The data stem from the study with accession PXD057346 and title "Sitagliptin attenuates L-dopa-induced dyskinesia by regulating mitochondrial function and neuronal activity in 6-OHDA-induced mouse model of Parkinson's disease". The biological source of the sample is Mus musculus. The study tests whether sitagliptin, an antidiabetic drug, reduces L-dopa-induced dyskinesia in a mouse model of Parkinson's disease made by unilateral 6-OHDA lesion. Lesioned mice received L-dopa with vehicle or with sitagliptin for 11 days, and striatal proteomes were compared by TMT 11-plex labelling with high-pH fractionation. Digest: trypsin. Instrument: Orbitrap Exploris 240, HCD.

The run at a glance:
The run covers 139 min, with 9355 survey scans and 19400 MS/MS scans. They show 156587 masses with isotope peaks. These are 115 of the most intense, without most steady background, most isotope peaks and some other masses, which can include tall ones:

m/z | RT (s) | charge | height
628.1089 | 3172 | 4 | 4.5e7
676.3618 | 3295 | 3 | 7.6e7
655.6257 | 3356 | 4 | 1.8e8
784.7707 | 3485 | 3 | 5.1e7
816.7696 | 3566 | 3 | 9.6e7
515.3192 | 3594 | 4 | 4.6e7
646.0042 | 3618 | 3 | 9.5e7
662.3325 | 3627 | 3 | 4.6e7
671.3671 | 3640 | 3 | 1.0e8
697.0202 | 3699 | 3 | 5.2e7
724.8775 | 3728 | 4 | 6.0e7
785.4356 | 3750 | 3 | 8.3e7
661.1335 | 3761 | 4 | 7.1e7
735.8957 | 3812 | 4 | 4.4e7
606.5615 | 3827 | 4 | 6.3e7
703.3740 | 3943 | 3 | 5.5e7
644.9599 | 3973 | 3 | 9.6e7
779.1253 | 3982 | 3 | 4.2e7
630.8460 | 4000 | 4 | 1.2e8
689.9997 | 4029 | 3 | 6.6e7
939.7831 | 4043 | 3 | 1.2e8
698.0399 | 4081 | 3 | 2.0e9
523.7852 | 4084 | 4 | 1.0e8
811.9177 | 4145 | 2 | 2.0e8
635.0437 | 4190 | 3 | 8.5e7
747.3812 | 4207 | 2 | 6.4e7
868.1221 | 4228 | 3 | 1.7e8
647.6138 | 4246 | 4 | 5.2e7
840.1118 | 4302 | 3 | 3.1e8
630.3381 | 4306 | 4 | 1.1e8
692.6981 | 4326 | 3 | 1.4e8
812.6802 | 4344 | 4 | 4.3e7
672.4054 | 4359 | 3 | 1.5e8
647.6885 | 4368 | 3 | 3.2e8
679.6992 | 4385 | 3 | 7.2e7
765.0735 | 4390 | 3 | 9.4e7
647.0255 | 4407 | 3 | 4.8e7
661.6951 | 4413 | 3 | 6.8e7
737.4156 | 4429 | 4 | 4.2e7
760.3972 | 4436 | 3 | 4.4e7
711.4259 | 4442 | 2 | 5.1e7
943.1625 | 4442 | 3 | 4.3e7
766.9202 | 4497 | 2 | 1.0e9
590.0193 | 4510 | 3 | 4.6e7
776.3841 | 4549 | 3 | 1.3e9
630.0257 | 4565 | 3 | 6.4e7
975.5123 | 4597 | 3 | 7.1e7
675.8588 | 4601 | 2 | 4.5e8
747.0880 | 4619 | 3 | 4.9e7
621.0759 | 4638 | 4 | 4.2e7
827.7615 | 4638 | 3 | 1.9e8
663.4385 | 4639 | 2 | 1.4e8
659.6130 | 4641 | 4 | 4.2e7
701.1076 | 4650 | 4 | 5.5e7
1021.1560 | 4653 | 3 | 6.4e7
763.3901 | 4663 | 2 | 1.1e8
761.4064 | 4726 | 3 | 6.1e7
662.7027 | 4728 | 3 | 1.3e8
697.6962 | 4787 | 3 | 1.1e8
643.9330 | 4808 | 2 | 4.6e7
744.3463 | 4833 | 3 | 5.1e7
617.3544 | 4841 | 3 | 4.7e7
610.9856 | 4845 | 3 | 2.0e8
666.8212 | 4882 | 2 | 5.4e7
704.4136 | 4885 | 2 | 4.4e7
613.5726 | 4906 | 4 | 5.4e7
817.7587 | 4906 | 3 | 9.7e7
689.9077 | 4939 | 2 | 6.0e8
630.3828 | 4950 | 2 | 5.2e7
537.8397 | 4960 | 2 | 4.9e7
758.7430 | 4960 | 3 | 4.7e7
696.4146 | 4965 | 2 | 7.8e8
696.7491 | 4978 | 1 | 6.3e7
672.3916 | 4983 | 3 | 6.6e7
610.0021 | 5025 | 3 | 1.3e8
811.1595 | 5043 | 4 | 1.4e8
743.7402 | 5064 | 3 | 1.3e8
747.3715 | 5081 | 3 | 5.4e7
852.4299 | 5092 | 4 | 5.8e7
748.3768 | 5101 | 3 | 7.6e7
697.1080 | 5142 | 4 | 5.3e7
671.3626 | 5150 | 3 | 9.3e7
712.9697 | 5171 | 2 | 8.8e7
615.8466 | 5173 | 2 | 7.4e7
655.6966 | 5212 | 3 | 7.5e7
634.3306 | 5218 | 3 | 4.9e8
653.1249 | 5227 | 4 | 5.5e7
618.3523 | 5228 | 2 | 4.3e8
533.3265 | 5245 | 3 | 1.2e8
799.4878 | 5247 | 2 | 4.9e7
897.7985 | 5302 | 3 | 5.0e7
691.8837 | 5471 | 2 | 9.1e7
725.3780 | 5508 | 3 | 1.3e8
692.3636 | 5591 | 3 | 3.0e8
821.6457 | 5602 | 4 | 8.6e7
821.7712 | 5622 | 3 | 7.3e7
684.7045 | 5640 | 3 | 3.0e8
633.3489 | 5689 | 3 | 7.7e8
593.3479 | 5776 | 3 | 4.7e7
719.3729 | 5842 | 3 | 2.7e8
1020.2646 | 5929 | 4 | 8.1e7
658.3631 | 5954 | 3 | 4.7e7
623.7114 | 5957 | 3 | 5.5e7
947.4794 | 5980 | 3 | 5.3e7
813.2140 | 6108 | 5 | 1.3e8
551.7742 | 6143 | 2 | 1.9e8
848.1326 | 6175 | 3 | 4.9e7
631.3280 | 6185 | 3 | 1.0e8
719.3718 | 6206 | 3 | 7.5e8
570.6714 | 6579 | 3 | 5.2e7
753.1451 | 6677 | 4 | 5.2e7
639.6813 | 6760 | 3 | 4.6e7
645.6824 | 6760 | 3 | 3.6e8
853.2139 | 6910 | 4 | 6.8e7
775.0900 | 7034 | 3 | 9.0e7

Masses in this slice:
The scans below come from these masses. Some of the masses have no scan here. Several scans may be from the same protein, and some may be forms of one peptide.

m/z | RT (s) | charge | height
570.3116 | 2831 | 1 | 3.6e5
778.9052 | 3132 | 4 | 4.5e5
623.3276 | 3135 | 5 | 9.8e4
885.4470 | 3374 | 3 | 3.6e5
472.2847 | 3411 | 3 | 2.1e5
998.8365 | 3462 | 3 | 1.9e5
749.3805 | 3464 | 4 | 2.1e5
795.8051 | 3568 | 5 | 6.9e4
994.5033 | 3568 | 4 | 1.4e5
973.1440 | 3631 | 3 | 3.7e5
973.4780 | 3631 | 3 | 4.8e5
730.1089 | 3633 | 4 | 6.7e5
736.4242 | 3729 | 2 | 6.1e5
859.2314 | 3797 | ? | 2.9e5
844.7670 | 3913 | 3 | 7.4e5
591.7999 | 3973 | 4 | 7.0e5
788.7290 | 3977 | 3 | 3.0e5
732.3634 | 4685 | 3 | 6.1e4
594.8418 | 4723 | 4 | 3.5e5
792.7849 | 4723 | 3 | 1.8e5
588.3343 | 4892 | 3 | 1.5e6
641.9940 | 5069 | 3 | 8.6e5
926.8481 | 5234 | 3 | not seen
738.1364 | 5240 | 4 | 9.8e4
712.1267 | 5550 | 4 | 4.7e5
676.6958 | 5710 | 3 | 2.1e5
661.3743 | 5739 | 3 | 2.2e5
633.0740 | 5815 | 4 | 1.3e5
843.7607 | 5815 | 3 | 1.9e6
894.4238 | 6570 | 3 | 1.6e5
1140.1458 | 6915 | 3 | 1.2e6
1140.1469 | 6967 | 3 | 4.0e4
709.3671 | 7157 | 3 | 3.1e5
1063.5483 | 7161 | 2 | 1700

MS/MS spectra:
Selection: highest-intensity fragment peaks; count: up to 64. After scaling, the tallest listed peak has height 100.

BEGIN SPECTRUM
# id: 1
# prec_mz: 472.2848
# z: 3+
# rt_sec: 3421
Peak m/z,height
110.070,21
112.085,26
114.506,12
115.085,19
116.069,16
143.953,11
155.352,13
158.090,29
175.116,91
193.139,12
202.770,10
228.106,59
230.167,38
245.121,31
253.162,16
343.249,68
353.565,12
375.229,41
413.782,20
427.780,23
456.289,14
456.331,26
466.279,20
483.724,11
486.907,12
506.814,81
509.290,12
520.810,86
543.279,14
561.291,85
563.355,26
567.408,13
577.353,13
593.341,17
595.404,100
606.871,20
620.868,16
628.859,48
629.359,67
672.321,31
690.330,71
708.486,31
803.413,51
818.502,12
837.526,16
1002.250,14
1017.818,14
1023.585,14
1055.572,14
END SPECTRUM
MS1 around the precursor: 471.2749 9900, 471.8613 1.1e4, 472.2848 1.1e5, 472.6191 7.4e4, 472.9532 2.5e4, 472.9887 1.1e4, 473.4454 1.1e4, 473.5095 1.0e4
Identified fragments:
y1	175.116
y3	375.229
y5	561.291
y6	690.330
y7	803.413
b1	343.249
b2	456.331
b5(2+)	427.780
b6(2+)	456.289
b7(2+)	520.810
b8(2+)	577.353
b9(2+)	620.868
y1-NH3	158.090
y2-NH3	245.121
y5-H2O	543.279
y6-H2O	672.321
y9-NH3	1055.572
b3-NH3	595.404
b4-NH3	708.486
b5-NH3	837.526
b7-NH3	1023.585
prec-H2O(3+)	466.279
immonium R-NH3	112.085
intact tag	230.167
Best hit: (+229.16)-LLRLEGELSR
Confidence: 99%
From: Spliceosome associated factor 3, U4/U6 recycling protein (Sart3, Q9JLI8)

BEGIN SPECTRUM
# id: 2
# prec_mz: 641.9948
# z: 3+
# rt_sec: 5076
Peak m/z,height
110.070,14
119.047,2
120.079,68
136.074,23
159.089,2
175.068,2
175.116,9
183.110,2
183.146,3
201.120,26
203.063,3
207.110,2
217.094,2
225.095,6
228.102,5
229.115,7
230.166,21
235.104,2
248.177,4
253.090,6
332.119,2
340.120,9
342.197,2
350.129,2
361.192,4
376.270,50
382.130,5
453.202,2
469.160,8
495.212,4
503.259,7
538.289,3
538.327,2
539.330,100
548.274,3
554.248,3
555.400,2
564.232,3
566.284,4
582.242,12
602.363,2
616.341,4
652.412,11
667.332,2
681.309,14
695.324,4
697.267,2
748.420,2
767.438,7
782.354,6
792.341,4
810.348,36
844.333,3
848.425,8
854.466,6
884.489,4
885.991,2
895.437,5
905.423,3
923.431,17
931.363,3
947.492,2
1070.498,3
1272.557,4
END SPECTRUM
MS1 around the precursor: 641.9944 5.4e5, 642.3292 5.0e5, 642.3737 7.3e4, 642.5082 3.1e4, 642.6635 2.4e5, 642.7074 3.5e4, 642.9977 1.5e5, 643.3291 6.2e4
Identified fragments:
y1	376.270
y2	539.330
y3	652.412
y4	767.438
y5	854.466
y12(2+)	848.425
b2	229.115
b3	342.197
b5	566.284
b6	681.309
b7	810.348
b8	923.431
b9	1070.498
b11	1272.557
b5-H2O	548.274
b7-H2O	792.341
b8-H2O	905.423
a2	201.120
a5	538.289
a7	782.354
a8	895.437
int SD-CO	175.068
int SD	203.063
int FS-CO	207.110
int FS-H2O	217.094
int SH	225.095
int FS	235.104
int HD	253.090
int FSD-H2O	332.119
int SHD	340.120
int FSD	350.129
int HDE	382.130
int ISHD	453.202
int SHDE	469.160
int HDEL	495.212
immonium H	110.070
immonium F	120.079
immonium Y	136.074
intact tag	230.166
Best hit: DLISHDELFSDIYK(+229.16)
Confidence: 99%
From: Translationally-controlled tumor protein (Tpt1, P63028)

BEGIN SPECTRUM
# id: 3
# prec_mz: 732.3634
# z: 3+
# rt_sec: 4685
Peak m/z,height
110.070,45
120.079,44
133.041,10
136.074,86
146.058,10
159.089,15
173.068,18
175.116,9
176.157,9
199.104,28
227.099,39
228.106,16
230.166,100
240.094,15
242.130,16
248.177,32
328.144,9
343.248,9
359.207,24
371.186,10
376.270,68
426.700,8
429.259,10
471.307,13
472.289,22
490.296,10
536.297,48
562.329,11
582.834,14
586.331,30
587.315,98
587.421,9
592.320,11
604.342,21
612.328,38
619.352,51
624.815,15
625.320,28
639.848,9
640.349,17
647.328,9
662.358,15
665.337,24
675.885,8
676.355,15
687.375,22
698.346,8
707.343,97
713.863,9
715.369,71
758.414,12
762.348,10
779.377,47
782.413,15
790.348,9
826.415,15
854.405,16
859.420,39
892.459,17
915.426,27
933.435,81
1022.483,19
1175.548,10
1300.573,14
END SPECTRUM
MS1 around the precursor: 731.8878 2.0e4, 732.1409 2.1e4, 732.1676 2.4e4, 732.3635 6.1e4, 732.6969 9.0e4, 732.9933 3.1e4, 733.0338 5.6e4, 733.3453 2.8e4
Identified fragments:
y1	376.270
y3	562.329
y4	619.352
y5	782.413
b1	343.248
b2	471.307
b3	586.331
b4	687.375
b6	859.420
b7	1022.483
b9	1300.573
immonium Y	136.074
intact tag	230.166
Best hit: (+229.16)-IQN(+0.98)TGDYYDLYGGEK(+229.16)
Confidence: 75%
Could also be: (+229.16)-IQ(+0.98)NTGDYYDLYGGEK(+229.16), probability 15%
The peaks do not settle the modification site.
From: Tyrosine-protein phosphatase non-receptor type 11 (Ptpn11, P35235)

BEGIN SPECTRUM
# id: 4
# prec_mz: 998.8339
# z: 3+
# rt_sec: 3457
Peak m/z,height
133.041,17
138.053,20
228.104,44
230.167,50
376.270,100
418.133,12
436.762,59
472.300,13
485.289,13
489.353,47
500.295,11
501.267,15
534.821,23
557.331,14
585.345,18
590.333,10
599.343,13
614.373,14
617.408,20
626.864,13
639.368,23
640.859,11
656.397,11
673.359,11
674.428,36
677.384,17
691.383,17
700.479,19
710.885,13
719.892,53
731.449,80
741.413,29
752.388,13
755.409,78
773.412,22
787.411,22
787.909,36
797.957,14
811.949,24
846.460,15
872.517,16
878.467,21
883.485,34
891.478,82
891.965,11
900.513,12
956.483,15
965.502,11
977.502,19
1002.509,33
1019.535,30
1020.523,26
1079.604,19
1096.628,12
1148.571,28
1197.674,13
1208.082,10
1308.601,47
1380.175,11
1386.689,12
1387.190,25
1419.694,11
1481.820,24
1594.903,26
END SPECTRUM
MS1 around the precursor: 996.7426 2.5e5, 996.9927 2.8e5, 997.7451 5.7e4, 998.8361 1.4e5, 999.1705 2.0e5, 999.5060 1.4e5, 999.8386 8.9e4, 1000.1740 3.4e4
Identified fragments:
y1	376.270
y2	489.353
y3	617.408
y4	674.428
y5	731.449
y6	891.478
y7	1019.535
y8	1148.571
y9	1308.601
b3	500.295
b4	656.397
b6	900.513
b8	1096.628
b9	1197.674
b9(2+)	599.343
b13(2+)	787.411
y7-NH3	1002.509
b4-NH3	639.368
b6-NH3	883.485
b8-NH3	1079.604
b9-H2O(2+)	590.333
a3	472.300
a6	872.517
prec-CH4SO(3+)	977.502
int C(+57.02)EQ	418.133
immonium C(cam)	133.041
intact tag	230.167
b13(2+) M+1	787.909
Best hit: (+229.16)-GNVRPFPVTM(+15.99)TGAIC(+57.02)EQC(+57.02)GGQIK(+229.16)
Confidence: 99%
From: Prickle-like protein 2 (Prickle2, Q80Y24)

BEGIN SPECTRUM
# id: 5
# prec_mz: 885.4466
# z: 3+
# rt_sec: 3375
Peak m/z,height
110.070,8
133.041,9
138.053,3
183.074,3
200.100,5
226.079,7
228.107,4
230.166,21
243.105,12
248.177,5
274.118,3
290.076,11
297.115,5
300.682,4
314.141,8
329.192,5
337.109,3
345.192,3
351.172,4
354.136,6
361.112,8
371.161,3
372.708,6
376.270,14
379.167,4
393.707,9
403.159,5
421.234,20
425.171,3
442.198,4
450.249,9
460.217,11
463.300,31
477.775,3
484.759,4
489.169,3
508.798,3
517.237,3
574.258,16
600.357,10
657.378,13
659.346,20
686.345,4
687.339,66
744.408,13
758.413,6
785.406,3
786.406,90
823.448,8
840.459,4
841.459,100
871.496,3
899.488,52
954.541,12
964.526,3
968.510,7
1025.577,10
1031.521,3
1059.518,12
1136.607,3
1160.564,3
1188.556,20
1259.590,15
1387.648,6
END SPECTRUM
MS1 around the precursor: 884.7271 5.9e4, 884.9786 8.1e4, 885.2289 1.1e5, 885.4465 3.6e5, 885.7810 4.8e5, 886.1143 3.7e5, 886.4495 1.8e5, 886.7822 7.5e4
Identified fragments:
y1	376.270
y2	463.300
y3	600.357
y3(2+)	300.682
y4	657.378
y4(2+)	329.192
y5	744.408
y5(2+)	372.708
y6	841.459
y6(2+)	421.234
y7	954.541
y7(2+)	477.775
y8	1025.577
b1	345.192
b2	460.217
b3	517.237
b4	574.258
b5	687.339
b6	786.406
b7	899.488
b8	1059.518
b9	1188.556
b10	1259.590
b11	1387.648
y6-H2O	823.448
y9-NH3	1136.607
a5	659.346
a6	758.413
a7	871.496
a8	1031.521
a9	1160.564
int AQ	200.100
int QN	243.105
int IC(+57.02)	274.118
int C(+57.02)E	290.076
int AQN	314.141
int C(+57.02)EA	361.112
int QNQ	371.161
int PSGH	379.167
int IC(+57.02)E	403.159
int AQNQ	442.198
int C(+57.02)EAQ	489.169
immonium H	110.070
immonium C(cam)	133.041
intact tag	230.166
Best hit: (+229.16)-DDGGIVIC(+57.02)EAQNQALPSGHSK(+229.16)
Confidence: 99%
From: Cell adhesion molecule 4 (Cadm4, Q8R464)

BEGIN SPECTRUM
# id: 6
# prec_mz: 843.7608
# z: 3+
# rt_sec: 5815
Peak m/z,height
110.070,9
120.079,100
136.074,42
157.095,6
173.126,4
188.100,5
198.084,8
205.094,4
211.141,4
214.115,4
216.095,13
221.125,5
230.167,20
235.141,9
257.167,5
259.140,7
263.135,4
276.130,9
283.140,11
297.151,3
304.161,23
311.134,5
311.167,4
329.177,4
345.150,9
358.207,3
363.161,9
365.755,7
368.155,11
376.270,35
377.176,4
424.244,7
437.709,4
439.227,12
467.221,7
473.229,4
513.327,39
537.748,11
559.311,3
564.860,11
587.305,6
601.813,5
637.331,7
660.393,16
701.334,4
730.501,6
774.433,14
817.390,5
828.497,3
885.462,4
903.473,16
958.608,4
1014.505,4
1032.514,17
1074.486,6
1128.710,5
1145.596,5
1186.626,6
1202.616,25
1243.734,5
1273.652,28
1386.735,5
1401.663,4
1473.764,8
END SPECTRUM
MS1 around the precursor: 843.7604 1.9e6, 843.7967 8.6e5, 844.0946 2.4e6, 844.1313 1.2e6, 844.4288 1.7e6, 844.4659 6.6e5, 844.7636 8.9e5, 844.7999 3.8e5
Identified fragments:
y1	376.270
y2	513.327
y2(2+)	257.167
y3	660.393
y4	774.433
y5	903.473
y6	1032.514
y7	1145.596
y8	1202.616
y8(2+)	601.813
y9	1273.652
y9(2+)	637.331
y10	1386.735
y11	1473.764
b2	157.095
b3	304.161
b4	467.221
y5-H2O	885.462
y6-H2O	1014.505
a4	439.227
int NT-CO	188.100
int NT-H2O	198.084
int GF	205.094
int VN	214.115
int NT	216.095
int YV-CO	235.141
int YV	263.135
int FQ	276.130
int FY-CO	283.140
int FY	311.134
int QSI-H2O	311.167
int QSI	329.177
int NTF-H2O	345.150
int NTF	363.161
int GFY	368.155
int YVN	377.176
immonium H	110.070
immonium F	120.079
immonium Y	136.074
intact tag	230.167
Best hit: VGFYVNTFQSIAGLEENFHK(+229.16)
Confidence: 99%
From: Myc box-dependent-interacting protein 1 (Bin1, O08539)

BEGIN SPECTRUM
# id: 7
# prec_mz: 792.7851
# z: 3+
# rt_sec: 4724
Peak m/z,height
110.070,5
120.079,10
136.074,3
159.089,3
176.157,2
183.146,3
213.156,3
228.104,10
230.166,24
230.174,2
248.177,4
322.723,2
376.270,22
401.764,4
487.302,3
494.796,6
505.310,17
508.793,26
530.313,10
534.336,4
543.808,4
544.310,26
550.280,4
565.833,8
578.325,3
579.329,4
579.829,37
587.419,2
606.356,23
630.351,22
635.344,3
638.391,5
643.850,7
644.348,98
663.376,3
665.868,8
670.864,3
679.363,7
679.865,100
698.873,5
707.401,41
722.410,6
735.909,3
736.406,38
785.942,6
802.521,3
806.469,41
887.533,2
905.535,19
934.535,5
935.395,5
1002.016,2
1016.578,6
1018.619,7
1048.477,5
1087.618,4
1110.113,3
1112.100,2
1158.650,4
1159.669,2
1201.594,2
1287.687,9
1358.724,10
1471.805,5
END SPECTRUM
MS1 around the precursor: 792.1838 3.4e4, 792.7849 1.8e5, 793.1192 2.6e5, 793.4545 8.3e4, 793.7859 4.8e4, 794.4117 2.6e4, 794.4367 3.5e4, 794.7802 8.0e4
Identified fragments:
y1	376.270
y2	505.310
y3	606.356
y4	707.401
y5	806.469
y6	905.535
y7	1018.619
b1	587.419
b2(2+)	322.723
b4	887.533
b5	1016.578
b5(2+)	508.793
b6	1087.618
b6(2+)	544.310
b7	1158.650
b7(2+)	579.829
b8	1287.687
b8(2+)	644.348
b9	1358.724
b9(2+)	679.865
b10	1471.805
b10(2+)	736.406
b11(2+)	785.942
y2-H2O	487.302
b8-H2O(2+)	635.344
b9-H2O(2+)	670.864
a3	802.521
int LV	213.156
immonium W	159.089
intact tag	230.166
Best hit: (+229.16)-K(+229.16)GWGEAAEALVVTTEK(+229.16)
Confidence: 99%
From: Protein sidekick-2 (Sdk2, Q6V4S5)

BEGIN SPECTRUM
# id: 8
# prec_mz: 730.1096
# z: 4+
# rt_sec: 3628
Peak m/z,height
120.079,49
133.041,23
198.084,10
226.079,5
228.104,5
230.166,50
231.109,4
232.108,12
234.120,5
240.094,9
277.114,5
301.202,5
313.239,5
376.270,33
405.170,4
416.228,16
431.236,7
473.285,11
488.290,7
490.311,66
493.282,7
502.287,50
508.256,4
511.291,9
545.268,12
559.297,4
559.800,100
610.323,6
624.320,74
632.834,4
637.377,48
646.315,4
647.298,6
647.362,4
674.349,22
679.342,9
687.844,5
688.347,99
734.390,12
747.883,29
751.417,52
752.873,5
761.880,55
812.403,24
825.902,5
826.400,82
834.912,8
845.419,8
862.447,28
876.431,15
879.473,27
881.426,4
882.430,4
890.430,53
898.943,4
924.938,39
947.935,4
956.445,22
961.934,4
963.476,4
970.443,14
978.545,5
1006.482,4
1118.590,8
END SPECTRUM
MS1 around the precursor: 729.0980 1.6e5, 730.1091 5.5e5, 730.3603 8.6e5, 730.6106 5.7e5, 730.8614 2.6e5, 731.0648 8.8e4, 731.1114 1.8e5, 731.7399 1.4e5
Identified fragments:
y1	376.270
y2	490.311
y3	637.377
y4	751.417
y5	879.473
y6	978.545
b1	301.202
b2	416.228
b3	545.268
b4	646.315
b5(2+)	502.287
b6	1118.590
b6(2+)	559.800
b7(2+)	624.320
b8(2+)	688.347
b9(2+)	761.880
b10(2+)	826.400
b11(2+)	890.430
b12(2+)	970.443
y2-NH3	473.285
y4-NH3	734.390
y5-NH3	862.447
b5-H2O(2+)	493.282
b8-H2O(2+)	679.342
b9-H2O(2+)	752.873
b11-H2O(2+)	881.426
b12-NH3(2+)	961.934
int FE	277.114
int EQF	405.170
immonium F	120.079
immonium C(cam)	133.041
intact tag	230.166
Best hit: (+229.16)-ADETK(+229.16)DEQFEQC(+57.02)VQNFNK(+229.16)
Confidence: 99%
From: Myc box-dependent-interacting protein 1 (Bin1, O08539)

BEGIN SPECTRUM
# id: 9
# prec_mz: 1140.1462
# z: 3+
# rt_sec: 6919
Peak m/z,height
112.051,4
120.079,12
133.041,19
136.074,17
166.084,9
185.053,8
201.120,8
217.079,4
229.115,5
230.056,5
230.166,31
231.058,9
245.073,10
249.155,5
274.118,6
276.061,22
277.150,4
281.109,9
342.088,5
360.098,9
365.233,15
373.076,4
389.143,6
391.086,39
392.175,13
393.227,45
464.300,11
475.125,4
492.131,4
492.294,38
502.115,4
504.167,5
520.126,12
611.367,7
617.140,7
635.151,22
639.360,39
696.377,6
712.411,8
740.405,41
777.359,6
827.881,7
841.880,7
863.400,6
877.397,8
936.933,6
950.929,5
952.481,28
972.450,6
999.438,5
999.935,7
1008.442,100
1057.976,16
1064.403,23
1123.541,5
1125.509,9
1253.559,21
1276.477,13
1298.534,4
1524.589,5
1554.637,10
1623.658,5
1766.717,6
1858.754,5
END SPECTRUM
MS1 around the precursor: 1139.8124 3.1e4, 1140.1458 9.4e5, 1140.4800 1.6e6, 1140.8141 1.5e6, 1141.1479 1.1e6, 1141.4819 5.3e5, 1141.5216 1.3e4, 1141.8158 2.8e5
Identified fragments:
y1	166.084
y2	281.109
b1	393.227
b2	492.294
b3	639.360
b4	740.405
b6	952.481
b8	1123.541
b11(2+)	777.359
b12(2+)	841.880
b13(2+)	877.397
b14(2+)	950.929
b15(2+)	1008.442
b16(2+)	1057.976
b19(2+)	1253.559
b15-H2O(2+)	999.438
b15-NH3(2+)	999.935
a1	365.233
a2	464.300
a3	611.367
a4	712.411
int LD-CO	201.120
int DE-CO	217.079
int LD	229.115
int DD	231.058
int DE	245.073
int YL-CO	249.155
int IC(+57.02)	274.118
int C(+57.02)D	276.061
int YL	277.150
int DDE-H2O	342.088
int DDE	360.098
int DIC(+57.02)	389.143
int C(+57.02)DD	391.086
int YLD	392.175
int DDED	475.125
int DIC(+57.02)D	504.167
int C(+57.02)DDE	520.126
immonium F	120.079
immonium C(cam)	133.041
immonium Y	136.074
intact tag	230.166
Best hit: (+229.16)-YVFTPDGNC(+57.02)NREAFDVYLDIC(+57.02)DDEDF
Confidence: 99%
From: WD repeat domain phosphoinositide-interacting protein 4 (Wdr45, Q91VM3)

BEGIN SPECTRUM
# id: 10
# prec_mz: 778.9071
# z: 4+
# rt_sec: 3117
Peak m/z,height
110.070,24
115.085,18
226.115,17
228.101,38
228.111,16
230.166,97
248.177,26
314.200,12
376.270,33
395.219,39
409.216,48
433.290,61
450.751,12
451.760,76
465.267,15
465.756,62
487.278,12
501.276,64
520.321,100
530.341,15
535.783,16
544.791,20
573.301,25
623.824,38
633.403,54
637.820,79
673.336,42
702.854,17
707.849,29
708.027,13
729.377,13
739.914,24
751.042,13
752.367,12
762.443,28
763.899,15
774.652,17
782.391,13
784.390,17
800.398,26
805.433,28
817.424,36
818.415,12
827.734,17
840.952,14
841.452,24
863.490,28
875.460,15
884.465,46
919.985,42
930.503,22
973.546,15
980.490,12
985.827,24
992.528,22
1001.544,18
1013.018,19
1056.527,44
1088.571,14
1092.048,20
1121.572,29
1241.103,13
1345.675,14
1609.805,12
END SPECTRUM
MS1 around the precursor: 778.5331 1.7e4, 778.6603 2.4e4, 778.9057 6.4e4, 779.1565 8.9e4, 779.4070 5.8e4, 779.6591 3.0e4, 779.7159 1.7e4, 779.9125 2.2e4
Identified fragments:
y1	376.270
y2	433.290
y3	520.321
y4	633.403
y5	762.443
y6	863.490
y7	992.528
y8	1121.572
y9(2+)	739.914
y10(2+)	805.433
y11(2+)	840.952
y12(2+)	884.465
y13(2+)	919.985
y15(2+)	1013.018
y16(2+)	1056.527
y17(2+)	1092.048
b5	817.424
b5(2+)	409.216
b6	930.503
b6(2+)	465.756
b7	1001.544
b7(2+)	501.276
b8	1088.571
b8(2+)	544.791
b9(2+)	573.301
b10(2+)	637.820
b11	1345.675
b11(2+)	673.336
b13(2+)	752.367
b18(3+)	784.390
y12-H2O(2+)	875.460
b5-NH3	800.398
b8-H2O(2+)	535.783
b12-H2O(2+)	707.849
a7	973.546
prec-NH3(4+)	774.652
intact tag	230.166
y11(2+) M+1	841.452
Best hit: (+229.16)-RTENSLASGEASAMK(+229.16)EETELSGK(+229.16)
Confidence: 99%
From: Spliceosome associated factor 3, U4/U6 recycling protein (Sart3, Q9JLI8)

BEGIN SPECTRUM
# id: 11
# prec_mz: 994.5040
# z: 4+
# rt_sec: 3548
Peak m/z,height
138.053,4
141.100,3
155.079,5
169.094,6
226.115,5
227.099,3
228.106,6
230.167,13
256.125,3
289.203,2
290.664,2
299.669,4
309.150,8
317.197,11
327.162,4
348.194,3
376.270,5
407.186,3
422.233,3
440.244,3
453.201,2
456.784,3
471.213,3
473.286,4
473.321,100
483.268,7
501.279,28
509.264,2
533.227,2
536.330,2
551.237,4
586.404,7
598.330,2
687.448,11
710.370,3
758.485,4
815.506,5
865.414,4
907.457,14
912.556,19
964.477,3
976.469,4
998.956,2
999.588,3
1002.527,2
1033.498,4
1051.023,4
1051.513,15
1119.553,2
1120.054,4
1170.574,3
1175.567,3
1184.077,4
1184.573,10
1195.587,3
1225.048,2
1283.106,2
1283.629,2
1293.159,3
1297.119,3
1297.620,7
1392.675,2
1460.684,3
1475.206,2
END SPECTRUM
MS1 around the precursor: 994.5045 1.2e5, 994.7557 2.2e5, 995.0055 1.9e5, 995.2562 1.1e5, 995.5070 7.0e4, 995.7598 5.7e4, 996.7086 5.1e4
Identified fragments:
y1	376.270
y2	473.321
y3	586.404
y4	687.448
y5	758.485
y6	815.506
y7	912.556
y7(2+)	456.784
y8	999.588
b1	317.197
b3	501.279
b4	598.330
b7	907.457
b8	964.477
b9	1051.513
b19(2+)	1051.023
b20(2+)	1119.553
b21(2+)	1184.077
b23(2+)	1297.119
b3-H2O	483.268
b9-H2O	1033.498
b21-NH3(2+)	1175.567
a1	289.203
a3	473.286
int PA-CO	141.100
int PG	155.079
int PA	169.094
int PGA	226.115
int PE	227.099
int SPA	256.125
int SPAA	327.162
int PPPD	407.186
int PGATI	440.244
int PASGAS	471.213
int PPPDGS	551.237
int PEIRVN(+0.98)	710.370
intact tag	230.167
b20(2+) M+1	1120.054
b23(2+) M+1	1297.620
Best hit: (+229.16)-SPSPPPDGSPAATPEIRVN(+0.98)HEPEPASGASPGATIPK(+229.16)
Confidence: 85%
From: Myc box-dependent-interacting protein 1 (Bin1, O08539)

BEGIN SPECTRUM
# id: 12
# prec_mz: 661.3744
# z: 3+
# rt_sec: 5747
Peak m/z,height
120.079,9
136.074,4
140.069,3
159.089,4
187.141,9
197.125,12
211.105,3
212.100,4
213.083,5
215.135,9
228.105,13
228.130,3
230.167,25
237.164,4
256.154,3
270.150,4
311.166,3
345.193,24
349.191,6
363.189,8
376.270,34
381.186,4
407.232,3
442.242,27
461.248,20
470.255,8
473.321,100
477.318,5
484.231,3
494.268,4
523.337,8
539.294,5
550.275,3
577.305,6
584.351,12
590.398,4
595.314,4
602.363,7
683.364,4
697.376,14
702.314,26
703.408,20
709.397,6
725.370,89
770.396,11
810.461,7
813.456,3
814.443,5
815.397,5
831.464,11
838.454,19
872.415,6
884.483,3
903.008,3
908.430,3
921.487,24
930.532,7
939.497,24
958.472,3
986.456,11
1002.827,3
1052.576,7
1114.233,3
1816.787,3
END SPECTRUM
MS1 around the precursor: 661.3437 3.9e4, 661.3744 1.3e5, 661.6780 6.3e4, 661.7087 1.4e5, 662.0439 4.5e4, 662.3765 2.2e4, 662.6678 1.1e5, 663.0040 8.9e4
Identified fragments:
y1	376.270
y2	473.321
y2(2+)	237.164
y3	602.363
y4	703.408
y5	831.464
y6	930.532
b1	345.193
b2	442.242
b3	539.294
b4	725.370
b5	838.454
b6	939.497
b7	1052.576
y3-H2O	584.351
y5-H2O	813.456
y5-NH3	814.443
y5-H2O(2+)	407.232
y12-H2O(2+)	810.461
b6-H2O	921.487
a4	697.376
int IT-CO	187.141
int IT-H2O	197.125
int IT	215.135
int VQ	228.130
int PPW	381.186
int PPWI	494.268
int PPWIT	595.314
immonium W	159.089
intact tag	230.167
Best hit: (+229.16)-DPPWITLVQTEPK(+229.16)
Confidence: 99%
From: MICAL-like protein 1 (Micall1, Q8BGT6)

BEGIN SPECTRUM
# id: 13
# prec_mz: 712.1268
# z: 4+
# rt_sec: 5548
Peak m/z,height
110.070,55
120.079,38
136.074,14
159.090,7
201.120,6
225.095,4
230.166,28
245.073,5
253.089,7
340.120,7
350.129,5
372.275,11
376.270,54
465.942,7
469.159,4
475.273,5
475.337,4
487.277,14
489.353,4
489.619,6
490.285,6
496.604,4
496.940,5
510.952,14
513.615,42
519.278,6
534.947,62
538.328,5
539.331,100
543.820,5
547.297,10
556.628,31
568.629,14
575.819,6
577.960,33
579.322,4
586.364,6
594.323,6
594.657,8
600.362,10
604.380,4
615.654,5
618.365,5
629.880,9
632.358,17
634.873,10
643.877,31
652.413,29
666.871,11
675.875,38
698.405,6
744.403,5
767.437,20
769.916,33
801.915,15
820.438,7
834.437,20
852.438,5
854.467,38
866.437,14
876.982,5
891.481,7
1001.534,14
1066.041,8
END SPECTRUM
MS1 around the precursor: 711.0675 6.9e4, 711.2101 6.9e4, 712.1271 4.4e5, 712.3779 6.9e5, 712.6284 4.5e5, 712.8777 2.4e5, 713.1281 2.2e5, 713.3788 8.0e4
Relative to scan 2, this peptide measures about 921.52 Da heavier. The peaks in common include that scan's y1, y2, y3, y4 and y5.
Identified fragments:
y1	376.270
y2	539.331
y3	652.413
y4	767.437
y5	854.467
y6	1001.534
b2	490.285
b6(2+)	519.278
b7(2+)	575.819
b8(2+)	632.358
b9(2+)	675.875
b10(2+)	744.403
b10(3+)	496.604
b11(2+)	801.915
b11(3+)	534.947
b12(2+)	866.437
b12(3+)	577.960
b13(3+)	615.654
b9-H2O(2+)	666.871
int IS	201.120
int SH	225.095
int DE	245.073
int HD	253.089
int SHD	340.120
int FSD	350.129
int SHDE	469.159
immonium H	110.070
immonium F	120.079
immonium Y	136.074
intact tag	230.166
b10(3+) M+1	496.940
Best hit: (+229.16)-M(+15.99)IIYRDLISHDELFSDIYK(+229.16)
Confidence: 99%
From: Translationally-controlled tumor protein (Tpt1, P63028)

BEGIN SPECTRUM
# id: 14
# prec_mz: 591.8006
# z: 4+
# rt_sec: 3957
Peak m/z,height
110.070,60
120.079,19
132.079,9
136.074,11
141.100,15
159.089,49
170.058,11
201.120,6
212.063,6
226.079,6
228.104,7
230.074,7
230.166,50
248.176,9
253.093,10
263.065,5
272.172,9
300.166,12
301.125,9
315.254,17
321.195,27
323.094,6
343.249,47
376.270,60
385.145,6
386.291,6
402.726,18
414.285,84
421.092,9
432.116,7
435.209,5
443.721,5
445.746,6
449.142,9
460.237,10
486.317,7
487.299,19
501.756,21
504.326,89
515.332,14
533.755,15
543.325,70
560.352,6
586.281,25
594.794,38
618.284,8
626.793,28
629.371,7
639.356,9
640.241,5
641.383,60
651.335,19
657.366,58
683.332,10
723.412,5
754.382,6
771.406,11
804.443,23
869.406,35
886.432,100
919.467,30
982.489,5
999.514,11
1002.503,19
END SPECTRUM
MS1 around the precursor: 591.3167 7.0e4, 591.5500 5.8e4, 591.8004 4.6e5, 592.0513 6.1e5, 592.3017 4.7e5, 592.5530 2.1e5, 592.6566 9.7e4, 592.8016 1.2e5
Identified fragments:
y1	376.270
y2	504.326
y3	641.383
y3(2+)	321.195
y4	804.443
y4(2+)	402.726
y5	919.467
y5(2+)	460.237
y6(2+)	533.755
y7(2+)	626.793
y8(2+)	683.332
b1	343.249
b2	414.285
b3	543.325
b4	657.366
b5	771.406
b6	886.432
b7	999.514
y2-H2O	486.317
y2-NH3	487.299
y6-CH4SO	1002.503
y6-CH4SO(2+)	501.756
y7-CH4SO(2+)	594.794
y7-NH3(2+)	618.284
y8-CH4SO(2+)	651.335
b4-H2O	639.356
b5-NH3	754.382
b6-NH3	869.406
b7-NH3	982.489
a1	315.254
a2	386.291
a3	515.332
a4	629.371
int ND	230.074
int M(+15.99)D	263.065
int LW-CO	272.172
int LW	300.166
int YH	301.125
int WM(+15.99)D	449.142
immonium H	110.070
immonium Y	136.074
immonium W	159.089
intact tag	230.166
Best hit: (+229.16)-IAENNDLLWM(+15.99)DYHQK(+229.16)
Confidence: 99%
From: Myc box-dependent-interacting protein 1 (Bin1, O08539)

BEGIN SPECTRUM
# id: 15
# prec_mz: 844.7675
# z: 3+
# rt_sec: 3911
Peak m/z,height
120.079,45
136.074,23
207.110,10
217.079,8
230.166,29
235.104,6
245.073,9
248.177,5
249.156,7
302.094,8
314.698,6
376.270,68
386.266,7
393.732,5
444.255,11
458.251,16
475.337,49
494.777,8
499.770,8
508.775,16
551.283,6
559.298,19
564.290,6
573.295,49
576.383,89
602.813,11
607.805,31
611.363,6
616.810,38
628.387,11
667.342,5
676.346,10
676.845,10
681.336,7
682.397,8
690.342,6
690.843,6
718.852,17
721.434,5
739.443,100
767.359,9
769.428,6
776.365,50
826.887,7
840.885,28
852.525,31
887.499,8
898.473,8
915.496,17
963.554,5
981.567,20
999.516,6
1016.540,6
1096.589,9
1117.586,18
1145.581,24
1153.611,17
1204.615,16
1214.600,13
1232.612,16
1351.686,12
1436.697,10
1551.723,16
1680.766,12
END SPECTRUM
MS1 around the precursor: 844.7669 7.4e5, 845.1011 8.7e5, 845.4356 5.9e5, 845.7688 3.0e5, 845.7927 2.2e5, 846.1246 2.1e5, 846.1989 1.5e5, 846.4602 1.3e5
Identified fragments:
y1	376.270
y2	475.337
y3	576.383
y4	739.443
y5	852.525
y6	981.567
y7	1096.589
y8	1153.611
b1	386.266
b3	628.387
b3(2+)	314.698
b5(2+)	393.732
b6	915.496
b6(2+)	458.251
b7	1016.540
b7(2+)	508.775
b8	1145.581
b8(2+)	573.295
b9	1232.612
b9(2+)	616.810
b10(2+)	690.342
b11	1436.697
b11(2+)	718.852
b12	1551.723
b12(2+)	776.365
b13	1680.766
b13(2+)	840.885
y4-H2O	721.434
y6-H2O	963.554
b3-NH3	611.363
b4-NH3	682.397
b5-NH3	769.428
b6-NH3	898.473
b7-NH3	999.516
b7-H2O(2+)	499.770
b8-H2O(2+)	564.290
b9-H2O	1214.600
b9-H2O(2+)	607.805
b10-H2O(2+)	681.336
b12-H2O(2+)	767.359
a6	887.499
a8	1117.586
a9	1204.615
int SF-CO	207.110
int SE	217.079
int SF	235.104
int N(+0.98)E	245.073
int GN(+0.98)E	302.094
immonium F	120.079
immonium Y	136.074
intact tag	230.166
b10(2+) M+1	690.843
Best hit: (+229.16)-RLEASETESFGN(+0.98)EIYTVK(+229.16)
Confidence: 99%
From: mRNA cap guanine-N(7) methyltransferase (Rnmt, Q9D0L8)

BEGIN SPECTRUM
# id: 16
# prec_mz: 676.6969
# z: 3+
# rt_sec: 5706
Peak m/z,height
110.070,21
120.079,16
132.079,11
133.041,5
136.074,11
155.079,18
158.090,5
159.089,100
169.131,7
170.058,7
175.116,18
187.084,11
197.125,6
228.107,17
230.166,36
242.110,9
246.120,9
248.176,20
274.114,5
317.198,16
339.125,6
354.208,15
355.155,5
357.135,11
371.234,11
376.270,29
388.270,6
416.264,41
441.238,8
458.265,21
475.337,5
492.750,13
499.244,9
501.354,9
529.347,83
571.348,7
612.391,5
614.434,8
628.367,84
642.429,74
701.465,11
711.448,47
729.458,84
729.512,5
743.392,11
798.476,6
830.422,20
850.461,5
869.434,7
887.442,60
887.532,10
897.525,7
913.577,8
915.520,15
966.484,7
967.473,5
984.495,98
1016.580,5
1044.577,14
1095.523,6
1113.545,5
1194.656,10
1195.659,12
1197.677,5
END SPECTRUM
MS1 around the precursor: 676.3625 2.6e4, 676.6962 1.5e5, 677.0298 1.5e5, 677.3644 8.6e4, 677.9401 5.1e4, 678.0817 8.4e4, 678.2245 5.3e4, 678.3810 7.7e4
Identified fragments:
y1	175.116
y3	371.234
y4	458.265
y5	571.348
y6	628.367
y7	743.392
y8	830.422
y9	887.442
y10	984.495
y10(2+)	492.750
y11	1113.545
b1	317.198
b2	416.264
b3	529.347
b4	642.429
b5	729.458
b7	1044.577
y1-NH3	158.090
y3-NH3	354.208
y4-NH3	441.238
y9-H2O	869.434
y10-H2O	966.484
y10-NH3	967.473
y11-H2O	1095.523
b5-H2O	711.448
b6-H2O	897.525
a2	388.270
a3	501.354
a4	614.434
a5	701.465
a7	1016.580
int PG	155.079
int PV-CO	169.131
int PV	197.125
int PGS	242.110
int SW-CO	246.120
int SW	274.114
int PGSD	357.135
immonium W	159.089
intact tag	230.166
Best hit: (+229.16)-SVLLSWEPGSDGLSPVR
Confidence: 99%
From: Protein sidekick-2 (Sdk2, Q6V4S5)

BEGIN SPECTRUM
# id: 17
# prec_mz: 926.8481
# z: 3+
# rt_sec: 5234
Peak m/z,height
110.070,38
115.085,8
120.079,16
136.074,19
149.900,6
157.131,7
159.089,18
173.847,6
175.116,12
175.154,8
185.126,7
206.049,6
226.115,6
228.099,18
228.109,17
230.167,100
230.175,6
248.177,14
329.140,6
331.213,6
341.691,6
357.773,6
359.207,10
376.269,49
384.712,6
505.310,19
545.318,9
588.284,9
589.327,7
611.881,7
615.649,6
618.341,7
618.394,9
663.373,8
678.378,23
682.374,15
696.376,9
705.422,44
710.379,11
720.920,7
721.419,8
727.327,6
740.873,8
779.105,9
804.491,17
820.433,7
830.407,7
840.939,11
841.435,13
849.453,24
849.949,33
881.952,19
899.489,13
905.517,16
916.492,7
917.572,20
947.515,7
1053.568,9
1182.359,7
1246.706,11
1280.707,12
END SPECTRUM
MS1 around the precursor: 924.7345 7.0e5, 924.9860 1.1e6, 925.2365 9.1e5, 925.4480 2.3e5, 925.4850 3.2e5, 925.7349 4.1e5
Identified fragments:
y1	376.269
y2	505.310
y3	618.394
y4	705.422
y5	804.491
y6	917.572
b1	359.207
b6(2+)	589.327
b8(2+)	710.379
y13-NH3(2+)	849.453
a1	331.213
int NDV	329.140
intact tag	230.167
y13-NH3(2+) M+1	849.949
Best hit: (+229.16)-EM(+15.99)SK(+229.16)LNQNLNDVLVSLEK(+229.16) isolated at M+1
Confidence: 55%
Could also be: (+229.16)-EM(+15.99)SK(+229.16)LNQNLN(+0.98)DVLVSLEK(+229.16), probability 40%
Deamidation and a 13C precursor both add about 1 Da.
From: Myc box-dependent-interacting protein 1 (Bin1, O08539)

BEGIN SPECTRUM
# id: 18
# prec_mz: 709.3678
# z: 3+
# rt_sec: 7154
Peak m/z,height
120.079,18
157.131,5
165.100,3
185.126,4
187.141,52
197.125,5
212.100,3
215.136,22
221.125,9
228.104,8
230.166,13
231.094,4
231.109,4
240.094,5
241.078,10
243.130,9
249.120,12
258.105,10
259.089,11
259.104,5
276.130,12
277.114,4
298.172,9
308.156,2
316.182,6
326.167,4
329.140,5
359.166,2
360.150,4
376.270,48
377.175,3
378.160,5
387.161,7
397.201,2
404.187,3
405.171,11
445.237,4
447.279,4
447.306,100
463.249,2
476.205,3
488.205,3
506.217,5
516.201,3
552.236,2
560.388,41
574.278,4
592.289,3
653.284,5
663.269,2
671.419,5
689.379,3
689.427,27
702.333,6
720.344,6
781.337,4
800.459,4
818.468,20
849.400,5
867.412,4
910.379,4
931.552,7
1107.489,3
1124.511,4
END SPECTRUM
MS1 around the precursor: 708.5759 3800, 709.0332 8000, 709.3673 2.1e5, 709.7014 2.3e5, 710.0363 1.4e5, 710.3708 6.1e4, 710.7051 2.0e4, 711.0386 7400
Identified fragments:
y1	376.270
y2	447.306
y3	560.388
y4	689.427
y5	818.468
y6	931.552
b2	215.136
b3	316.182
b4	463.249
b5	592.289
b6	720.344
b7	867.412
b9	1124.511
y4-H2O	671.419
y5-H2O	800.459
b2-H2O	197.125
b3-H2O	298.172
b4-H2O	445.237
b5-H2O	574.278
b6-H2O	702.333
b7-H2O	849.400
b9-NH3	1107.489
a2	187.141
int AL-CO	157.131
int AL	185.126
int TF-CO	221.125
int EE-CO	231.094
int TF-H2O	231.109
int EQ-H2O	240.094
int EE-H2O	241.078
int LE	243.130
int TF	249.120
int EQ	258.105
int EE	259.089
int FE-H2O	259.104
int QF	276.130
int FE	277.114
int QEA	329.140
int TFE-H2O	360.150
int TFE	378.160
int FEQ-H2O	387.161
int QFQ	404.187
int FEQ	405.171
int FQEA	476.205
int TFEQ	506.217
int FEQF	552.236
immonium F	120.079
intact tag	230.166
Best hit: TITFEQFQEALEELAK(+229.16)
Confidence: 99%
From: Tubulin polymerization-promoting protein (Tppp, Q7TQD2)

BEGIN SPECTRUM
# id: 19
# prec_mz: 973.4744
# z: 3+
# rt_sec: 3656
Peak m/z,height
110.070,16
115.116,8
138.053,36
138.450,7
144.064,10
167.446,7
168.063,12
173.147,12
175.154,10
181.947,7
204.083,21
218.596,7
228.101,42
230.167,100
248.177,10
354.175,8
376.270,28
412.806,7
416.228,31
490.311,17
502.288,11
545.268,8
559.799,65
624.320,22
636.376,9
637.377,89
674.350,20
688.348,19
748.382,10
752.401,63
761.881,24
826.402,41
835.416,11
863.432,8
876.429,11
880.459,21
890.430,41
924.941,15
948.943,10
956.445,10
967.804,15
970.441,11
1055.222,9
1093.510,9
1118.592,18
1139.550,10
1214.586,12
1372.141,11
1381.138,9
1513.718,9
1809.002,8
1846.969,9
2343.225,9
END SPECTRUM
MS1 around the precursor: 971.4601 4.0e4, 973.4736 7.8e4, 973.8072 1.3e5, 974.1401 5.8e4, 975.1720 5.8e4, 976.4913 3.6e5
Relative to scan 8, the neutral mass is about 0.99 Da heavier. Shared peaks include scan 8's b8(2+), b9(2+), b10(2+), b11(2+), b12(2+), y1, y2 and y3. Moved by the same mass: scan 8's y4 to 752.401, y5 to 880.459.
Identified fragments:
y1	376.270
y2	490.311
y3	637.377
y4	752.401
y5	880.459
y7	1139.550
b2	416.228
b3	545.268
b5(2+)	502.288
b6	1118.592
b6(2+)	559.799
b7(2+)	624.320
b8(2+)	688.348
b9(2+)	761.881
b10(2+)	826.402
b11(2+)	890.430
b12(2+)	970.441
y5-NH3	863.432
prec-NH3(3+)	967.804
intact tag	230.167
Best hit: (+229.16)-ADETK(+229.16)DEQFEQC(+57.02)VQN(+0.98)FNK(+229.16)
Confidence: 99%
From: Myc box-dependent-interacting protein 1 (Bin1, O08539)

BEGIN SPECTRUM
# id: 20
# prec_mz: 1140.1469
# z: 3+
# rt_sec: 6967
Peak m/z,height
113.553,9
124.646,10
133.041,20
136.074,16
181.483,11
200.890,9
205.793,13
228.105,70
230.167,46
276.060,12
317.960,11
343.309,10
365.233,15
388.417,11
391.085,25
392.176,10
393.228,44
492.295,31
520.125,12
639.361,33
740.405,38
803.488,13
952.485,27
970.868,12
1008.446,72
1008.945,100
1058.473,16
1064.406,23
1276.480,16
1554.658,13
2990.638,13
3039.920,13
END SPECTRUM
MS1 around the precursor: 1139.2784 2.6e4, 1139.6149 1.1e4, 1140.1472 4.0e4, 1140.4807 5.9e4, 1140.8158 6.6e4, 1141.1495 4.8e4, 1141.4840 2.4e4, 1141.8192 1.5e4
Same precursor as scan 9. Shared peaks include scan 9's b1, b2, b3, b4, b6 and b15(2+).
Identified fragments:
b1	393.228
b2	492.295
b3	639.361
b4	740.405
b6	952.485
b15(2+)	1008.446
a1	365.233
int C(+57.02)DD	391.085
int YLD	392.176
int C(+57.02)DDE	520.125
immonium C(cam)	133.041
immonium Y	136.074
intact tag	230.167
b15(2+) M+1	1008.945
Best hit: (+229.16)-YVFTPDGNC(+57.02)NREAFDVYLDIC(+57.02)DDEDF
Confidence: 60%
From: WD repeat domain phosphoinositide-interacting protein 4 (Wdr45, Q91VM3), if the peptide is right

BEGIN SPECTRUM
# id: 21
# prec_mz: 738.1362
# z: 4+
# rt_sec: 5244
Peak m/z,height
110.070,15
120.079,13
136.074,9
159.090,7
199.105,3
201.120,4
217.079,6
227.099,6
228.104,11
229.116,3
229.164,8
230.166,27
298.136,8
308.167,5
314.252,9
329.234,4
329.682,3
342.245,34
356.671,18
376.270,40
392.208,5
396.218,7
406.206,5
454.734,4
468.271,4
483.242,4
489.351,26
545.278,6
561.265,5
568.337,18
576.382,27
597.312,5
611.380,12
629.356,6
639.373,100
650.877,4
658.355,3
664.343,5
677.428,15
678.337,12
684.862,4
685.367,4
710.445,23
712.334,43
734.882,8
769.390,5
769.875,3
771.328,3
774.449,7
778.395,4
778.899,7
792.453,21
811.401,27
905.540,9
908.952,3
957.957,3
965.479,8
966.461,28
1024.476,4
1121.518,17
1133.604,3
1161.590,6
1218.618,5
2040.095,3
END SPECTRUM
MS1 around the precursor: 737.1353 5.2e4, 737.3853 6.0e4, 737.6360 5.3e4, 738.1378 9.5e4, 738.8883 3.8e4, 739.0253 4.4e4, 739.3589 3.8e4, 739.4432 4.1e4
Identified fragments:
y1	376.270
y2	489.351
y3	576.382
y4	677.428
y5	792.453
y6	905.540
b2	468.271
b3	597.312
b4	712.334
b4(2+)	356.671
b5	811.401
b5(2+)	406.206
b6(2+)	454.734
b7	965.479
b7(2+)	483.242
b9	1161.590
b10	1218.618
b11(2+)	678.337
b12(2+)	734.882
b13(2+)	778.395
b15(2+)	908.952
b16(2+)	966.461
y5-H2O	774.449
b13-H2O(2+)	769.390
b16-NH3(2+)	957.957
a9	1133.604
int LS	201.120
int DT	217.079
int DI	229.116
int GHL	308.167
int PGPVGH	545.278
immonium H	110.070
immonium F	120.079
intact tag	230.166
Best hit: (+229.16)-THEDVPGPVGHLSFNDILDTSLK(+229.16)
Confidence: 99%
From: Protein sidekick-2 (Sdk2, Q6V4S5)

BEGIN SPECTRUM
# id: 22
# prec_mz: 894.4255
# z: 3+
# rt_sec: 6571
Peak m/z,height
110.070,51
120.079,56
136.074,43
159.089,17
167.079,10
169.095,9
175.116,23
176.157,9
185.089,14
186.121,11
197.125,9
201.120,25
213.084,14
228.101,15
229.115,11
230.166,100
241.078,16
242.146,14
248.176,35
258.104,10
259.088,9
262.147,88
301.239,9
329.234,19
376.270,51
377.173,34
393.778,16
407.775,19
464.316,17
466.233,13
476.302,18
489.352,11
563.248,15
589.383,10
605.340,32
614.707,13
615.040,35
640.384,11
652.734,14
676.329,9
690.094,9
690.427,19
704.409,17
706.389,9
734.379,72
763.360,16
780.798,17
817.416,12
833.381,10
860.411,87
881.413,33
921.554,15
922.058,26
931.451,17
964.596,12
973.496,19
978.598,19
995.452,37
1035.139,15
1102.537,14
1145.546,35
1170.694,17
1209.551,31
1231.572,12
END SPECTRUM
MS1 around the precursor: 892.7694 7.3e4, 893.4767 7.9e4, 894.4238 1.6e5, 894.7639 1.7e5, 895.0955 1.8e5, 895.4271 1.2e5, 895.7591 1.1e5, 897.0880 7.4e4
Identified fragments:
y1	175.116
y2	262.147
y3	377.173
y4	563.248
y5	676.329
y6	763.360
y7	860.411
y8	973.496
y9	1102.537
y10	1231.572
b1	329.234
b2	476.302
b3	605.340
b4	734.379
b5	881.413
b6	995.452
b8	1209.551
b5-CH4SO	817.416
b6-CH4SO	931.451
b8-CH4SO	1145.546
a1	301.239
a4	706.389
int PS-H2O	167.079
int PS	185.089
int SL	201.120
int DL	229.115
int EE-H2O	241.078
int LQ	242.146
int QE	258.104
int EE	259.088
immonium F	120.079
immonium W	159.089
intact tag	230.166
Best hit: (+229.16)-VFEEM(+15.99)NVDLQEELPSLWN(+0.98)SR
Confidence: 99%
From: Myc box-dependent-interacting protein 1 (Bin1, O08539)

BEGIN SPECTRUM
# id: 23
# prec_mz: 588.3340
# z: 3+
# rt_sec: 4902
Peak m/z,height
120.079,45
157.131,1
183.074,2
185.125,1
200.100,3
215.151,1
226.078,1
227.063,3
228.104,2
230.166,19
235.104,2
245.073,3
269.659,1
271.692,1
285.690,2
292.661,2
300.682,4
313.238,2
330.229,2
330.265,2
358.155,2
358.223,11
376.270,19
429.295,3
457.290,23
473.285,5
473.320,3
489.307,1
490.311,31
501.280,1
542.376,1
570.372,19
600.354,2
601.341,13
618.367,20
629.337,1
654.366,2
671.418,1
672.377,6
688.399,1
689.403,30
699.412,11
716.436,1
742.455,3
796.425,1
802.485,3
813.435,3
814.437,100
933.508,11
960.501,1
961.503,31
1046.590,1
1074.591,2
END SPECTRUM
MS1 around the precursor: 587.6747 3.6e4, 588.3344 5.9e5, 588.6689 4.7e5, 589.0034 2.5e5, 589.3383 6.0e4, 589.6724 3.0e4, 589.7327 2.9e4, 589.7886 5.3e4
Identified fragments:
y1	376.270
y2	490.311
y3	618.367
y4	689.403
y5	802.485
b1	358.223
b2	457.290
b3	570.372
b4	699.412
b5	814.437
b6	961.503
b7	1074.591
y2-NH3	473.285
y3-H2O	600.354
y3-NH3	601.341
y4-NH3	672.377
b5-H2O	796.425
a1	330.229
a2	429.295
a3	542.376
a4	671.418
a6	933.508
a7	1046.590
int IA-CO	157.131
int IA	185.125
int AQ	200.100
int ED-H2O	227.063
int ED	245.073
int IED	358.155
immonium F	120.079
intact tag	230.166
Best hit: (+229.16)-QVIEDFIAQNK(+229.16)
Confidence: 99%
From: DnaJ homolog subfamily C member 16 (Dnajc16, Q80TN4)

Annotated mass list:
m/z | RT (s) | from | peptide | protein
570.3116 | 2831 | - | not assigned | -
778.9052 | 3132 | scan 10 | (+229.16)-RTENSLASGEASAMK(+229.16)EETELSGK(+229.16) | Sart3
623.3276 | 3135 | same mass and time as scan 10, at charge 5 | (+229.16)-RTENSLASGEASAMK(+229.16)EETELSGK(+229.16) | Sart3
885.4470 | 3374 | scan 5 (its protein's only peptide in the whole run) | (+229.16)-DDGGIVIC(+57.02)EAQNQALPSGHSK(+229.16) | Cadm4 (rests on one peptide)
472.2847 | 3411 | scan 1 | (+229.16)-LLRLEGELSR | Sart3
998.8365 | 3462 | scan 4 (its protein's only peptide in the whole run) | (+229.16)-GNVRPFPVTM(+15.99)TGAIC(+57.02)EQC(+57.02)GGQIK(+229.16) | Prickle2 (rests on one peptide)
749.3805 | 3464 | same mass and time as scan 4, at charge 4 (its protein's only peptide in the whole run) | (+229.16)-GNVRPFPVTM(+15.99)TGAIC(+57.02)EQC(+57.02)GGQIK(+229.16) | Prickle2 (rests on one peptide)
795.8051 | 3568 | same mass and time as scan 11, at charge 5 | (+229.16)-SPSPPPDGSPAATPEIRVN(+0.98)HEPEPASGASPGATIPK(+229.16) | Bin1
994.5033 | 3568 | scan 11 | (+229.16)-SPSPPPDGSPAATPEIRVN(+0.98)HEPEPASGASPGATIPK(+229.16) | Bin1
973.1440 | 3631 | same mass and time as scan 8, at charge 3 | (+229.16)-ADETK(+229.16)DEQFEQC(+57.02)VQNFNK(+229.16) | Bin1
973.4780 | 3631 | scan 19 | (+229.16)-ADETK(+229.16)DEQFEQC(+57.02)VQN(+0.98)FNK(+229.16) | Bin1
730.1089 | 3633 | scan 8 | (+229.16)-ADETK(+229.16)DEQFEQC(+57.02)VQNFNK(+229.16) | Bin1
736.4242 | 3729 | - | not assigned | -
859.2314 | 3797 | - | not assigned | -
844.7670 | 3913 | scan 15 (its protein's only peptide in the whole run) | (+229.16)-RLEASETESFGN(+0.98)EIYTVK(+229.16) | Rnmt (rests on one peptide)
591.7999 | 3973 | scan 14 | (+229.16)-IAENNDLLWM(+15.99)DYHQK(+229.16) | Bin1
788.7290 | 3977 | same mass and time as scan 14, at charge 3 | (+229.16)-IAENNDLLWM(+15.99)DYHQK(+229.16) | Bin1
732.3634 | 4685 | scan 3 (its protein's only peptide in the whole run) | (+229.16)-IQN(+0.98)TGDYYDLYGGEK(+229.16) (site uncertain) | Ptpn11 (rests on one peptide)
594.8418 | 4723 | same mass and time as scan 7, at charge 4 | (+229.16)-K(+229.16)GWGEAAEALVVTTEK(+229.16) | Sdk2
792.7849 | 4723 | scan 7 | (+229.16)-K(+229.16)GWGEAAEALVVTTEK(+229.16) | Sdk2
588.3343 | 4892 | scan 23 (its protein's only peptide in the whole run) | (+229.16)-QVIEDFIAQNK(+229.16) | Dnajc16 (rests on one peptide)
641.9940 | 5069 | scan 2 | DLISHDELFSDIYK(+229.16) | Tpt1
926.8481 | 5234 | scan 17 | (+229.16)-EM(+15.99)SK(+229.16)LNQNLNDVLVSLEK(+229.16) isolated at M+1 (uncertain) | Bin1
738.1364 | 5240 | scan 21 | (+229.16)-THEDVPGPVGHLSFNDILDTSLK(+229.16) | Sdk2
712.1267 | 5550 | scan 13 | (+229.16)-M(+15.99)IIYRDLISHDELFSDIYK(+229.16) | Tpt1
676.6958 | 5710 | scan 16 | (+229.16)-SVLLSWEPGSDGLSPVR | Sdk2
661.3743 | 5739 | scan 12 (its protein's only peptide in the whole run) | (+229.16)-DPPWITLVQTEPK(+229.16) | Micall1 (rests on one peptide)
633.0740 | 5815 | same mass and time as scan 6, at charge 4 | VGFYVNTFQSIAGLEENFHK(+229.16) | Bin1
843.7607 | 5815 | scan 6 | VGFYVNTFQSIAGLEENFHK(+229.16) | Bin1
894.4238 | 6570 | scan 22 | (+229.16)-VFEEM(+15.99)NVDLQEELPSLWN(+0.98)SR | Bin1
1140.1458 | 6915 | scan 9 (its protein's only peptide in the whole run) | (+229.16)-YVFTPDGNC(+57.02)NREAFDVYLDIC(+57.02)DDEDF | Wdr45 (rests on one peptide)
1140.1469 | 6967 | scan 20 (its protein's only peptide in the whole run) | (+229.16)-YVFTPDGNC(+57.02)NREAFDVYLDIC(+57.02)DDEDF (uncertain) | Wdr45, if the peptide is right (rests on one peptide)
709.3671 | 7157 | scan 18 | TITFEQFQEALEELAK(+229.16) | Tppp
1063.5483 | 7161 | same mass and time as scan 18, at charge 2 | TITFEQFQEALEELAK(+229.16) | Tppp

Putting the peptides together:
- Scans 1 and 10: 2 peptides of Spliceosome associated factor 3, U4/U6 recycling protein (Sart3, Q9JLI8). These scans cover residues 122-131 and 647-669 of its 962 residues.
- Scans 2 and 13: 2 peptides of Translationally-controlled tumor protein (Tpt1, P63028). These scans cover residues 1-19 of its 172 residues.
- Scans 6, 8, 11, 14, 17, 19 and 22: 6 peptides of Myc box-dependent-interacting protein 1 (Bin1, O08539). These scans cover residues 36-53, 103-117, 215-272 and 296-331 of its 588 residues.
- Scans 7, 16 and 21: 3 peptides of Protein sidekick-2 (Sdk2, Q6V4S5). These scans cover residues 894-916, 1385-1400 and 1421-1437 of its 2176 residues.